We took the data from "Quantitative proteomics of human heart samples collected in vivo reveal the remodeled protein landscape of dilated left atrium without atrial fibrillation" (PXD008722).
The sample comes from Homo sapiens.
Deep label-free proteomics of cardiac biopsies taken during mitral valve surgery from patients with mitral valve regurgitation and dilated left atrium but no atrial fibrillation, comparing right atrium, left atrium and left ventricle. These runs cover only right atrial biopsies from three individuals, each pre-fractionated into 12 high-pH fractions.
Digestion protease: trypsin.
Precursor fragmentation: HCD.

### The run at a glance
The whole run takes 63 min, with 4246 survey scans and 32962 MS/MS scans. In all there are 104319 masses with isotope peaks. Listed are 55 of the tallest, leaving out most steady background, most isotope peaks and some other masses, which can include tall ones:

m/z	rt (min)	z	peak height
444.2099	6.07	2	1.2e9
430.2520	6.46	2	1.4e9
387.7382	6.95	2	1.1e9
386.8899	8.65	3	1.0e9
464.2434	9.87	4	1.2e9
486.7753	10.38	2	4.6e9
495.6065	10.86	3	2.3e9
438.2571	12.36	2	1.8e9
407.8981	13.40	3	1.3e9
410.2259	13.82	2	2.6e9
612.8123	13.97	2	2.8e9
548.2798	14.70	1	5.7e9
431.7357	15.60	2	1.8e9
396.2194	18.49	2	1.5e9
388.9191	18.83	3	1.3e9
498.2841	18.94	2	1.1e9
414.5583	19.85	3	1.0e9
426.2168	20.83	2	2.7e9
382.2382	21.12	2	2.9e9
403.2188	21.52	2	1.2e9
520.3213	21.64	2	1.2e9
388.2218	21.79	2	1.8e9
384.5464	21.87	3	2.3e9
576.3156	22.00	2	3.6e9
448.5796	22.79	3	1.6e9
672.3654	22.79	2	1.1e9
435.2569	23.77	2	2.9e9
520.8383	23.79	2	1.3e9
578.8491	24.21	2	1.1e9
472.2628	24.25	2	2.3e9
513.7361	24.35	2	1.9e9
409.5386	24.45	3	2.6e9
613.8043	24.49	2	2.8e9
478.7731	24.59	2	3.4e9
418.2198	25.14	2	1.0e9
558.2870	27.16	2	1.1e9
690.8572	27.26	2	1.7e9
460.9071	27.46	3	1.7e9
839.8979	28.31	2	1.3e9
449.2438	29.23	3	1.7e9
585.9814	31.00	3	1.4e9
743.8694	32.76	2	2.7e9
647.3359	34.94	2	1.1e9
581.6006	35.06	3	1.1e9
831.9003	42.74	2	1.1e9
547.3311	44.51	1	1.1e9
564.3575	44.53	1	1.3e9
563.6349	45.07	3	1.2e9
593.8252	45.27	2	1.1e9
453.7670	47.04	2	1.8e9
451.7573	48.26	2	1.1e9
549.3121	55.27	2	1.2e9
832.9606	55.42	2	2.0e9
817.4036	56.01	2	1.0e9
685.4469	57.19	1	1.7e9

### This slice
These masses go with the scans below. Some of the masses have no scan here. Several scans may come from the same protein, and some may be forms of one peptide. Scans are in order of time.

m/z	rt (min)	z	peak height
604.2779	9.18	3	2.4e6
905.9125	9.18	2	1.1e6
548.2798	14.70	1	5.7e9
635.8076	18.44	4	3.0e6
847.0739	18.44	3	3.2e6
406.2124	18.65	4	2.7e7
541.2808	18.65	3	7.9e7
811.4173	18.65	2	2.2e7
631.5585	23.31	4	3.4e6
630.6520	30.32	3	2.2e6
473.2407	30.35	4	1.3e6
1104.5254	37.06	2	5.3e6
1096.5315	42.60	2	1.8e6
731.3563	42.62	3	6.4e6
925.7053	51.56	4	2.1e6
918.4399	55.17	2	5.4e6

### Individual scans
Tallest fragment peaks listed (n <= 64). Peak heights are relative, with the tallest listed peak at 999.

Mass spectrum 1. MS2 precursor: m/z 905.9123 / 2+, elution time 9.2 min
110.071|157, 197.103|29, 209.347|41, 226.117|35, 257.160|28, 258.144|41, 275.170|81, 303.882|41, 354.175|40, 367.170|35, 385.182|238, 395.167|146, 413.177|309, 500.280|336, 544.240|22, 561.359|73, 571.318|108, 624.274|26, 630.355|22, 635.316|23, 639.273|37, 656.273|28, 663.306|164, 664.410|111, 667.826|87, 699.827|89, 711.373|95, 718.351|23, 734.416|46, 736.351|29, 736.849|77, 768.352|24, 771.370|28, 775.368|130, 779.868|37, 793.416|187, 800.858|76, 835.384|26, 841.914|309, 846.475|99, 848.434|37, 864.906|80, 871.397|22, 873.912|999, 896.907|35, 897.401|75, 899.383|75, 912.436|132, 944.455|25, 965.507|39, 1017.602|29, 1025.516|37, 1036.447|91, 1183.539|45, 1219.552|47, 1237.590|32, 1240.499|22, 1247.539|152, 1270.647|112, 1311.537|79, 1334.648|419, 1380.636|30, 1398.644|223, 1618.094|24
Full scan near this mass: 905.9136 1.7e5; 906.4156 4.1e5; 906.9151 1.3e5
Best match: TSSHPEM[+15.9949]LHGM[+15.9949]APQQK
ID confidence: 99%
From: Muscular LMNA-interacting protein (MLIP, Q5VWP3)
Fragment assignments:
ion	m/z
y2	275.17
y4	500.28
y5	571.32
y6	718.35
y7	775.37
y8	912.44
y9	1025.52
y12	1398.64
y12(2+)	699.83
y13(2+)	768.35
b4	413.18
b6	639.27
b8	899.38
b9	1036.45
b11	1240.50
b12	1311.54
b12(2+)	656.27
y2-18	257.16
y2-17	258.14
y7-64	711.37
y8-64	848.43
y11-64	1237.59
y12-64	1334.65
y12-18	1380.64
y12-64(2+)	667.83
y13-64(2+)	736.35
b4-18	395.17
b12-64	1247.54
a4	385.18
a8	871.40
parent-64(2+)	873.91
parent-18(2+)	896.91
parent-17(2+)	897.40
int. PQQ	354.18
int. PEM[+15.9949]LH	624.27
H immonium	110.07

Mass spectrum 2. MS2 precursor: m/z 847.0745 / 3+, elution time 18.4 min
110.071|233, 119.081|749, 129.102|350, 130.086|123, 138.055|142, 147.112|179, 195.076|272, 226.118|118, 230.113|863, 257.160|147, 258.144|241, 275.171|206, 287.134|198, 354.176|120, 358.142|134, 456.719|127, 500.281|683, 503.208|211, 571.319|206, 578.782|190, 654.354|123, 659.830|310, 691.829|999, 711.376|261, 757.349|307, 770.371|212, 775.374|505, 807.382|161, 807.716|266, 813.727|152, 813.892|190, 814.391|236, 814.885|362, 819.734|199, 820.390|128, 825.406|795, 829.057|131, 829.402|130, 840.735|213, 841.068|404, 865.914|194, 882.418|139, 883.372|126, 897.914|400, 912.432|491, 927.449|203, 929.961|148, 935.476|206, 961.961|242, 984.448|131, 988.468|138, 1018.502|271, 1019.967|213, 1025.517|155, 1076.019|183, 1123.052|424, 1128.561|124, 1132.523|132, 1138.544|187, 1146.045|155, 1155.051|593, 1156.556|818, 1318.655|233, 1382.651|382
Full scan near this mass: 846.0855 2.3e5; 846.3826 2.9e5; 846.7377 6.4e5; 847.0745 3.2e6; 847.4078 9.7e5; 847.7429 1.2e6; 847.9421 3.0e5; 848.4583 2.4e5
Best match: TQGTDLKTSSHPEMLHGM[+15.9949]APQQK isolated at M+1
ID confidence: 99%
From: Muscular LMNA-interacting protein (MLIP, Q5VWP3)
Fragment assignments:
ion	m/z
y1	147.11
y2	275.17
y4	500.28
y5	571.32
y7	775.37
y8	912.43
y8(2+)	456.72
y9	1025.52
y16(2+)	897.91
y17(2+)	961.96
y18(2+)	1018.50
y19(2+)	1076.02
y21(2+)	1155.05
y21(3+)	770.37
b2	230.11
b3	287.13
b5	503.21
b11	1156.56
b11(2+)	578.78
b13	1382.65
b13(2+)	691.83
b14(2+)	757.35
b15(2+)	813.89
b16(2+)	882.42
b18(2+)	984.45
b19(2+)	1019.97
b21(2+)	1132.52
y1-18	129.10
y1-17	130.09
y2-18	257.16
y2-17	258.14
y6-64	654.35
y7-64	711.38
y12-64	1318.66
y16-64(2+)	865.91
y17-64(2+)	929.96
y21-64(2+)	1123.05
y21-18(2+)	1146.05
b11-18	1138.54
a11	1128.56
parent-64(3+)	825.41
parent-18(3+)	840.74
parent-17(3+)	841.07
int. PQ	226.12
int. PQQ	354.18
int. PEM	358.14
H immonium	110.07
b15(2+) iso1	814.39

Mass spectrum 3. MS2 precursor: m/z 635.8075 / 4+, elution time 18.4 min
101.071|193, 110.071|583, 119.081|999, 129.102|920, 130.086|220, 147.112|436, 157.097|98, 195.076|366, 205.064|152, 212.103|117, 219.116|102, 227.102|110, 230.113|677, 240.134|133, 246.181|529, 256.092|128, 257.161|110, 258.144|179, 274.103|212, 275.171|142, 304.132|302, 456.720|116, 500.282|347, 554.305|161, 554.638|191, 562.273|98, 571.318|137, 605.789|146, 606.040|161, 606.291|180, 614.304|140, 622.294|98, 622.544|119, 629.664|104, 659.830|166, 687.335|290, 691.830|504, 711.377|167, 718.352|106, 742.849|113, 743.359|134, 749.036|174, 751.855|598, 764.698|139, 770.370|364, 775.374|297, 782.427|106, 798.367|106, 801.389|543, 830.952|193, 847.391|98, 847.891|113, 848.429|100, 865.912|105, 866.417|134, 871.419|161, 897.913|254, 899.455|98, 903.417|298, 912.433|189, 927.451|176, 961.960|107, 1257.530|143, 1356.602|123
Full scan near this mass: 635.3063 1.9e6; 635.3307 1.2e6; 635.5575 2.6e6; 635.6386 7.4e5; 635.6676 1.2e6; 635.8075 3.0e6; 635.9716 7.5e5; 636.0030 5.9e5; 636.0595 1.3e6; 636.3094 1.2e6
Best match: TQGTDLKTSSHPEMLHGM[+15.9949]APQQK isolated at M+2
ID confidence: 99%
From: Muscular LMNA-interacting protein (MLIP, Q5VWP3)
Fragment assignments:
ion	m/z
y1	147.11
y2	275.17
y4	500.28
y5	571.32
y6	718.35
y7	775.37
y8	912.43
y8(2+)	456.72
y15(2+)	847.39
y16(2+)	897.91
y17(2+)	961.96
y21(3+)	770.37
b2	230.11
b13(2+)	691.83
y1-18	129.10
y1-17	130.09
y2-18	257.16
y2-17	258.14
y7-64	711.38
y16-64(2+)	865.91
b2-18	212.10
int. GTD-18	256.09
int. GTD	274.10
Q immonium	101.07
H immonium	110.07
y15(2+) iso1	847.89
y16-64(2+) iso1	866.42

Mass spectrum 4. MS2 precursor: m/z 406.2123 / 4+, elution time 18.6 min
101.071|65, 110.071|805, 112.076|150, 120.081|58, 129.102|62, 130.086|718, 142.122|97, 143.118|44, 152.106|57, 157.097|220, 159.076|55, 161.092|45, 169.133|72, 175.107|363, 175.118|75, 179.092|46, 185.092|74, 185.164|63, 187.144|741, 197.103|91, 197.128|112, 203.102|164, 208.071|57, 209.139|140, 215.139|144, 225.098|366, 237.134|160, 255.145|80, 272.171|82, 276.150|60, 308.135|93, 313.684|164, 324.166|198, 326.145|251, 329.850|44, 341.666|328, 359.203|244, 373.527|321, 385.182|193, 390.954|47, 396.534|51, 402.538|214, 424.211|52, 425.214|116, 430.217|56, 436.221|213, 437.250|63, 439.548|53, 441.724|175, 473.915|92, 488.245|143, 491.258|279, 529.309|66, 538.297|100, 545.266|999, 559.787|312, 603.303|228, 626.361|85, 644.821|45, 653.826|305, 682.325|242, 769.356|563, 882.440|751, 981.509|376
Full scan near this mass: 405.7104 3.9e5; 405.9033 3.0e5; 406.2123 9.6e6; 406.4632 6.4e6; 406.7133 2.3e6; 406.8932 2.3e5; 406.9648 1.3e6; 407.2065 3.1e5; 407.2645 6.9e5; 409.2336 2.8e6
Best match: TTLTSHVLSHGESPR
ID confidence: 99%
From: Muscular LMNA-interacting protein (MLIP, Q5VWP3)
Fragment assignments:
ion	m/z
y1	175.12
y2	272.17
y3	359.20
y4	488.25
y5	545.27
y6	682.33
y6(2+)	341.67
y7	769.36
y7(2+)	385.18
y8	882.44
y8(2+)	441.72
y9	981.51
y9(2+)	491.26
y10(2+)	559.79
y10(3+)	373.53
y11(2+)	603.30
y11(3+)	402.54
y12(2+)	653.83
y12(3+)	436.22
y13(3+)	473.92
b2	203.10
y2-17	255.15
y12-18(2+)	644.82
b2-18	185.09
a2	175.11
int. TL-28	187.14
int. SH-28	197.10
int. TL-18	197.13
int. HV-28	209.14
int. TL	215.14
int. SH	225.10
int. HV	237.13
int. TSH-18	308.14
int. SHV	324.17
int. TSH	326.15
int. TSHV	425.21
int. SHVL	437.25
H immonium	110.07

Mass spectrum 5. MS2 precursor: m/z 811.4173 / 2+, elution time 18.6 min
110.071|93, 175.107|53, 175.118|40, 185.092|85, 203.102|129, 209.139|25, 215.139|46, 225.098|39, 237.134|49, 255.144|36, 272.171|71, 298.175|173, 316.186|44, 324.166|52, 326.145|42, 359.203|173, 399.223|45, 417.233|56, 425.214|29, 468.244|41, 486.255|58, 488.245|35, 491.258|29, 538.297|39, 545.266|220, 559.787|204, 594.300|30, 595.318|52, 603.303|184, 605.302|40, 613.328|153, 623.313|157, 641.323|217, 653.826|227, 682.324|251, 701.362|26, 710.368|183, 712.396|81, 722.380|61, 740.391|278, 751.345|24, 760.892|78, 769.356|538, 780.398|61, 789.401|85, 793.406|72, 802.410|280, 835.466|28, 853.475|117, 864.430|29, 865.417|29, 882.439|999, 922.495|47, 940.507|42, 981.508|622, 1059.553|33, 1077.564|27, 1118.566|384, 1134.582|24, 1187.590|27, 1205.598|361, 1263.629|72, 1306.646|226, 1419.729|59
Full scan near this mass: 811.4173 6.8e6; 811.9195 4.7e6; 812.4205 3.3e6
The same neutral mass as scan 4, at another charge and at about the same time. The peaks in common include that scan's y6, y7, y8, y9, y9(2+), y10(2+), y11(2+) and y12(2+).
Best match: TTLTSHVLSHGESPR
ID confidence: 99%
From: Muscular LMNA-interacting protein (MLIP, Q5VWP3)
Fragment assignments:
ion	m/z
y1	175.12
y2	272.17
y3	359.20
y4	488.25
y5	545.27
y6	682.32
y7	769.36
y8	882.44
y9	981.51
y9(2+)	491.26
y10	1118.57
y10(2+)	559.79
y11	1205.60
y11(2+)	603.30
y12	1306.65
y12(2+)	653.83
y13	1419.73
y13(2+)	710.37
y14(2+)	760.89
b2	203.10
b3	316.19
b4	417.23
b6	641.32
b7	740.39
b8	853.48
b9	940.51
b10	1077.56
b11	1134.58
b12	1263.63
y2-17	255.14
y7-18	751.35
y8-18	864.43
y8-17	865.42
y11-18	1187.59
y11-18(2+)	594.30
y13-18(2+)	701.36
b2-18	185.09
b3-18	298.18
b4-18	399.22
b5-18	486.26
b6-18	623.31
b7-18	722.38
b8-18	835.47
b9-18	922.50
b10-18	1059.55
a2	175.11
a6	613.33
a7	712.40
parent-18(2+)	802.41
int. HV-28	209.14
int. TL	215.14
int. SH	225.10
int. HV	237.13
int. SHV	324.17
int. TSH	326.15
int. TSHV	425.21
H immonium	110.07

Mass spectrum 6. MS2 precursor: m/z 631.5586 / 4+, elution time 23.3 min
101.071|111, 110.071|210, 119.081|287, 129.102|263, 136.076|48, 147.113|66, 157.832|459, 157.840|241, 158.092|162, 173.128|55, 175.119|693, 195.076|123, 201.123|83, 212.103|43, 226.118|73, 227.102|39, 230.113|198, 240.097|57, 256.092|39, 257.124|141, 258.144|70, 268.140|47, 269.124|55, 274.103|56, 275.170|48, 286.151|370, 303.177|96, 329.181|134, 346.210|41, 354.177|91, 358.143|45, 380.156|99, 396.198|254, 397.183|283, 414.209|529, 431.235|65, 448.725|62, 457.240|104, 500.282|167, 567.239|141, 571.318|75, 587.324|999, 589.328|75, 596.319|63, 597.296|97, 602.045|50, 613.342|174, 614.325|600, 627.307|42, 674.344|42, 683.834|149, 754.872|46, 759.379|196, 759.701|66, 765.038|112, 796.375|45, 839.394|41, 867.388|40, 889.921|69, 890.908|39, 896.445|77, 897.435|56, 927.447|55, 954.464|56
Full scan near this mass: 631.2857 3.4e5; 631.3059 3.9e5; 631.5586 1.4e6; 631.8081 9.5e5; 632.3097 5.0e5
Best match: TQGTDLKTSSHPEMLHGMAPQQK isolated at M+1
ID confidence: 99%
From: Muscular LMNA-interacting protein (MLIP, Q5VWP3)
Fragment assignments:
ion	m/z
y1	147.11
y2	275.17
y4	500.28
y5	571.32
y7	759.38
y8	896.45
y8(2+)	448.73
y12(2+)	683.83
y15(2+)	839.39
y16(2+)	889.92
y21(3+)	765.04
b2	230.11
b12(2+)	627.31
y1-18	129.10
y2-17	258.14
b2-18	212.10
b3-18	269.12
int. GTD-18	256.09
int. GTD	274.10
int. PQQ	354.18
int. PEM	358.14
Q immonium	101.07
H immonium	110.07

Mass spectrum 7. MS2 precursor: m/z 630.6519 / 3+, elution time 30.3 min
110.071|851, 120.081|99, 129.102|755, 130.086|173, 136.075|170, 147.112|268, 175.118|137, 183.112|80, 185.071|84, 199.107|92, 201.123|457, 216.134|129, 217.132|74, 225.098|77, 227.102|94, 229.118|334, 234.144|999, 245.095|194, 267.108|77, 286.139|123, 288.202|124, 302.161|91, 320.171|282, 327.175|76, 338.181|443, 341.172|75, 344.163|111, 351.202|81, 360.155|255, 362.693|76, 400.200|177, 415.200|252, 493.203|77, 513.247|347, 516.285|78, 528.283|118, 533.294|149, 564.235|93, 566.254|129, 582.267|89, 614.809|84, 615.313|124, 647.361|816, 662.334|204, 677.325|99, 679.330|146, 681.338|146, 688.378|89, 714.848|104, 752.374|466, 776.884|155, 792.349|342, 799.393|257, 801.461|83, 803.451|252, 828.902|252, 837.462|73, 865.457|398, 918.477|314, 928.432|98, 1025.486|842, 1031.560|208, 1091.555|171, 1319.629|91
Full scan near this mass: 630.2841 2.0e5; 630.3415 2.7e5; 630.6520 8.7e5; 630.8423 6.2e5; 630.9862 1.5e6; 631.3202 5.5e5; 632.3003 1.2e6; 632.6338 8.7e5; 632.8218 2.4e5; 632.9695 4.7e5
Best match: LSHPM[+15.9949]VAIPEHEALDSK
ID confidence: 99%
From: Muscular LMNA-interacting protein (MLIP, Q5VWP3)
Fragment assignments:
ion	m/z
y1	147.11
y2	234.14
y5	533.29
y6	662.33
y7	799.39
y7(2+)	400.20
y8	928.43
y9	1025.49
y9(2+)	513.25
y14(2+)	776.88
b2	201.12
b3	338.18
b5	582.27
b6	681.34
b6(2+)	341.17
b7	752.37
b8	865.46
b10	1091.56
b11(2+)	614.81
b12(2+)	679.33
b13(2+)	714.85
b15(2+)	828.90
y1-18	129.10
y1-17	130.09
y2-18	216.13
b2-18	183.11
b3-18	320.17
b7-64	688.38
b8-64	801.46
a8	837.46
int. PE-28	199.11
int. SH	225.10
int. PE	227.10
int. LD	229.12
int. PM[+15.9949]	245.10
int. EH	267.11
int. PM[+15.9949]V	344.16
int. PM[+15.9949]VA	415.20
int. PEHE	493.20
int. PM[+15.9949]VAI	528.28
int. PEHEA	564.24
int. PEHEAL	677.33
H immonium	110.07
b11(2+) iso1	615.31

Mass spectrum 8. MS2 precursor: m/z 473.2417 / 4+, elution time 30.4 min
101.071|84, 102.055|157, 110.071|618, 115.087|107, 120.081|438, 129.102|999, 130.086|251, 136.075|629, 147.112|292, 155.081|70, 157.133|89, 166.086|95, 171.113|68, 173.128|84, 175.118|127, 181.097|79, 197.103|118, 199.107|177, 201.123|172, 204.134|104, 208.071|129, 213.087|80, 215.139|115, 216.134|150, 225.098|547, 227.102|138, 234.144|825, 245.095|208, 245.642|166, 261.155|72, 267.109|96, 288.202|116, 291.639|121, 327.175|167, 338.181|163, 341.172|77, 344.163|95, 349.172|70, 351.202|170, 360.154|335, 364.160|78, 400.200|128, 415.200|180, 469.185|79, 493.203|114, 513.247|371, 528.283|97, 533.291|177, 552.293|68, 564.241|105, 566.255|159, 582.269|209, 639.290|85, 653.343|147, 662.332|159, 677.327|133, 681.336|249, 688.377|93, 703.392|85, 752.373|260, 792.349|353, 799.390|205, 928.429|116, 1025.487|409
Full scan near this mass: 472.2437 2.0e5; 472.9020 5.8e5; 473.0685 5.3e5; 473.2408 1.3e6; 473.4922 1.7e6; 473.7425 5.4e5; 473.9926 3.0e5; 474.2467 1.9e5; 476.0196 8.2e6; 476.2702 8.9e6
Same neutral mass as scan 7, at another charge and at about the same time. Shared peaks include that scan's y2, y5, y6, y7, y7(2+), y8, y9 and y9(2+).
Best match: LSHPM[+15.9949]VAIPEHEALDSK
ID confidence: 99%
From: Muscular LMNA-interacting protein (MLIP, Q5VWP3)
Fragment assignments:
ion	m/z
y1	147.11
y2	234.14
y3	349.17
y5	533.29
y6	662.33
y7	799.39
y7(2+)	400.20
y8	928.43
y9	1025.49
y9(2+)	513.25
b2	201.12
b3	338.18
b5	582.27
b5(2+)	291.64
b6	681.34
b6(2+)	341.17
b7	752.37
y1-18	129.10
y1-17	130.09
y2-18	216.13
y3-18(2+)	166.09
b7-64	688.38
a2	173.13
a6	653.34
int. VA	171.11
int. SH-28	197.10
int. PE-28	199.11
int. SH	225.10
int. PE	227.10
int. PM[+15.9949]	245.10
int. EH	267.11
int. PM[+15.9949]V	344.16
int. PEH	364.16
int. PM[+15.9949]VA	415.20
int. SHPM[+15.9949]	469.19
int. PEHE	493.20
int. PM[+15.9949]VAI	528.28
int. PEHEA	564.24
int. PEHEAL	677.33
E immonium	102.06
H immonium	110.07

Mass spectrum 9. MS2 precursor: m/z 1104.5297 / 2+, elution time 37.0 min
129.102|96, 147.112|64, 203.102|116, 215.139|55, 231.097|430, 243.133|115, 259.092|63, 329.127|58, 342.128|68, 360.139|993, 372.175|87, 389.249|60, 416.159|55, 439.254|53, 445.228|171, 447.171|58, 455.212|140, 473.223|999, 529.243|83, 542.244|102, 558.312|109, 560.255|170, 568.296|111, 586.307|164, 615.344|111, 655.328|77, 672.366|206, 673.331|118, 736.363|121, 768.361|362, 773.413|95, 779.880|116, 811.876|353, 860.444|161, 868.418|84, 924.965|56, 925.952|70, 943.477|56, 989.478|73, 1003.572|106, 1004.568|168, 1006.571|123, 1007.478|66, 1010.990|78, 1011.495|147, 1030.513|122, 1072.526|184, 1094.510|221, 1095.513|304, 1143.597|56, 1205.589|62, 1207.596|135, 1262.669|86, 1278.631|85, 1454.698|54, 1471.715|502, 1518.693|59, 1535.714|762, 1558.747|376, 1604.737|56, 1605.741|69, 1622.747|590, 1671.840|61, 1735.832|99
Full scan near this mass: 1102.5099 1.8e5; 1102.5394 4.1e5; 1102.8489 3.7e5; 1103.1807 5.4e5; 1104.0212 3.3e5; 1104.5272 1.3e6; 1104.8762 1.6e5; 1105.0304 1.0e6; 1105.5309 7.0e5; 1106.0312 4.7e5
Best match: TEELISPC[+57.0215]ALSM[+15.9949]STGPENKK
ID confidence: 99%
From: Muscular LMNA-interacting protein (MLIP, Q5VWP3)
Fragment assignments:
ion	m/z
y1	147.11
y3	389.25
y5	615.34
y6	672.37
y7	773.41
y8	860.44
y9	1007.48
y10	1094.51
y11	1207.60
y12	1278.63
y14	1535.71
y14(2+)	768.36
y15	1622.75
y15(2+)	811.88
y16	1735.83
y16(2+)	868.42
y17(2+)	924.97
y18(2+)	989.48
b2	231.10
b3	360.14
b4	473.22
b5	586.31
y1-18	129.10
y9-64	943.48
y10-64	1030.51
y11-64	1143.60
y14-64	1471.72
y14-64(2+)	736.36
y15-64	1558.75
y15-18	1604.74
y15-64(2+)	779.88
y16-64	1671.84
b3-18	342.13
b4-18	455.21
b5-18	568.30
b6-18	655.33
a2	203.10
a4	445.23
a5	558.31
parent-64(2+)	1072.53
parent-18(2+)	1095.51
int. EL-28	215.14
int. EL	243.13
int. EE	259.09
int. PC[+57.0215]A	329.13
int. EEL	372.18
int. SPC[+57.0215]A	416.16
int. PC[+57.0215]ALS	529.24
y15-18 iso1	1605.74

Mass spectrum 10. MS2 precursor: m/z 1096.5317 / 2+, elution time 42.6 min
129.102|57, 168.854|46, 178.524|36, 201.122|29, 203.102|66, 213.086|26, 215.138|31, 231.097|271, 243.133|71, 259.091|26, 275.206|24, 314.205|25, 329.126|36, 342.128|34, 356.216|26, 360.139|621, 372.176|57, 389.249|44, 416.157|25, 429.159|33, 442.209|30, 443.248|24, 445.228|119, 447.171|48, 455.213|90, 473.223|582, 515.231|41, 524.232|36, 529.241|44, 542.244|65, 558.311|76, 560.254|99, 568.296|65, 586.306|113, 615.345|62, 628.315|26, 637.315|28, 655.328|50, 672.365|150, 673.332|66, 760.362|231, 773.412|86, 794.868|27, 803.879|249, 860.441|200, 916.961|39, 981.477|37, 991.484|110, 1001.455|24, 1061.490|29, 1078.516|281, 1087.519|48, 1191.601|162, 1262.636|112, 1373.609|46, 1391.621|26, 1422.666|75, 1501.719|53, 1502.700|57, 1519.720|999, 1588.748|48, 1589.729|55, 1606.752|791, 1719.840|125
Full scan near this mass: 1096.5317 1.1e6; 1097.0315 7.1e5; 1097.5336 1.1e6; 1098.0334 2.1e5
Against scan 9, the neutral mass is about 16.00 Da lighter. Recurring here: scan 9's b3, b4, b5, y3, y5, y6, y7 and y8. Moved by the same mass: that scan's y9 to 991.48, y10 to 1078.52, y11 to 1191.60, y12 to 1262.64, y14 to 1519.72.
Best match: TEELISPC[+57.0215]ALSMSTGPENKK
ID confidence: 99%
From: Muscular LMNA-interacting protein (MLIP, Q5VWP3)
Fragment assignments:
ion	m/z
y2	275.21
y3	389.25
y5	615.35
y6	672.37
y7	773.41
y8	860.44
y9	991.48
y10	1078.52
y11	1191.60
y12	1262.64
y13	1422.67
y14	1519.72
y14(2+)	760.36
y15	1606.75
y15(2+)	803.88
y16	1719.84
y17(2+)	916.96
y18(2+)	981.48
b2	231.10
b3	360.14
b4	473.22
b5	586.31
b6	673.33
b9	1001.46
y1-18	129.10
y10-17	1061.49
y14-18	1501.72
y15-18	1588.75
y15-17	1589.73
y15-18(2+)	794.87
b2-18	213.09
b3-18	342.13
b4-18	455.21
b5-18	568.30
b6-18	655.33
a2	203.10
a4	445.23
a5	558.31
parent-18(2+)	1087.52
int. IS	201.12
int. EL-28	215.14
int. EL	243.13
int. EE	259.09
int. LIS	314.21
int. PC[+57.0215]A	329.13
int. ELI	356.22
int. EEL	372.18
int. SPC[+57.0215]A	416.16
int. PC[+57.0215]AL	442.21
int. ELIS	443.25
int. PC[+57.0215]ALS	529.24

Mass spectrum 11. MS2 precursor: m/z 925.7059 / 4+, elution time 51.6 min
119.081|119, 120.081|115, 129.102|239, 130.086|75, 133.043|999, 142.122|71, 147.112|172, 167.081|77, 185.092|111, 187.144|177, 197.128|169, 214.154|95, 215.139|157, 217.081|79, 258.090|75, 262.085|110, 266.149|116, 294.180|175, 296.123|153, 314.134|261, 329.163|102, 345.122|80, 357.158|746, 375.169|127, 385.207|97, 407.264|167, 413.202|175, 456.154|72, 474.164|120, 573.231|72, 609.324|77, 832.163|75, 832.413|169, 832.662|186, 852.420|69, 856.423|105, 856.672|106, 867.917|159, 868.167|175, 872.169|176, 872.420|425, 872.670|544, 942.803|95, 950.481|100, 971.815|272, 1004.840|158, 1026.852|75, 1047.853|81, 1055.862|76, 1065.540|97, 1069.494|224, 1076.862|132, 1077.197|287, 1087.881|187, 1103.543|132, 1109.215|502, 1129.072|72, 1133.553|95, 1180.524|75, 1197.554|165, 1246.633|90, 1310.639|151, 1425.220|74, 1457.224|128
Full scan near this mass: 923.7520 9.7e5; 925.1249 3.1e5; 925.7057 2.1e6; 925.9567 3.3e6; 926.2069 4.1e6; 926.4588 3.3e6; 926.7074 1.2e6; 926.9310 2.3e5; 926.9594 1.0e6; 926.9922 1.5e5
Best match: LTC[+57.0215]PSEVSGTILQEREFEANKLQGM[+15.9949]QQSDLFK
ID confidence: 99%
From: Muscular LMNA-interacting protein (MLIP, Q5VWP3)
Fragment assignments:
ion	m/z
y1	147.11
y2	294.18
y3	407.26
y5	609.32
y9	1069.49
y10	1197.55
y11	1310.64
y21(3+)	852.42
y24(3+)	942.80
y25(2+)	1457.22
y25(3+)	971.82
y26(3+)	1004.84
y27(3+)	1047.85
y28(3+)	1076.86
y29(3+)	1109.22
y29(4+)	832.16
y30(4+)	872.17
b2	215.14
b3	375.17
y1-18	129.10
y1-17	130.09
y10-64	1133.55
y10-17	1180.52
y11-64	1246.63
y25-64(2+)	1425.22
b2-18	197.13
b3-18	357.16
a2	187.14
int. PS-18	167.08
int. PS	185.09
int. SE	217.08
int. C[+57.0215]P	258.09
int. TC[+57.0215]	262.09
int. PSE-18	296.12
int. PSE	314.13
int. C[+57.0215]PS	345.12
int. PSEV	413.20
int. C[+57.0215]PSE	474.16
F immonium	120.08
C(cam) immonium	133.04
y29(4+) iso1	832.41
y29(4+) iso2	832.66
y30(4+) iso1	872.42
y30(4+) iso2	872.67
y28(3+) iso1	1077.20

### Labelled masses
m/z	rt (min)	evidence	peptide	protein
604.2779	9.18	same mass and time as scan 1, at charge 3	TSSHPEM[+15.9949]LHGM[+15.9949]APQQK	MLIP
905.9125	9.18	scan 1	TSSHPEM[+15.9949]LHGM[+15.9949]APQQK	MLIP
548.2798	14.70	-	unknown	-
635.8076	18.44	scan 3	TQGTDLKTSSHPEMLHGM[+15.9949]APQQK isolated at M+2	MLIP
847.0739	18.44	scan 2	TQGTDLKTSSHPEMLHGM[+15.9949]APQQK isolated at M+1	MLIP
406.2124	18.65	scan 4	TTLTSHVLSHGESPR	MLIP
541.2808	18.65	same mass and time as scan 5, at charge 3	TTLTSHVLSHGESPR	MLIP
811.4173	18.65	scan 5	TTLTSHVLSHGESPR	MLIP
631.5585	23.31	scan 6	TQGTDLKTSSHPEMLHGMAPQQK isolated at M+1	MLIP
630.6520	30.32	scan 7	LSHPM[+15.9949]VAIPEHEALDSK	MLIP
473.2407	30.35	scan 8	LSHPM[+15.9949]VAIPEHEALDSK	MLIP
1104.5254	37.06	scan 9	TEELISPC[+57.0215]ALSM[+15.9949]STGPENKK	MLIP
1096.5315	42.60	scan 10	TEELISPC[+57.0215]ALSMSTGPENKK	MLIP
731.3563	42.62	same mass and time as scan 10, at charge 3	TEELISPC[+57.0215]ALSMSTGPENKK	MLIP
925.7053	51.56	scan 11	LTC[+57.0215]PSEVSGTILQEREFEANKLQGM[+15.9949]QQSDLFK	MLIP
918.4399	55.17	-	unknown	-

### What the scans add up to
- Scans 1, 2, 3, 4, 5, 6, 7, 8, 9, 10 and 11: 6 peptides of Muscular LMNA-interacting protein (MLIP, Q5VWP3). These scans cover residues 106-137, 190-212, 330-344, 718-737 and 975-991 of its 993 residues.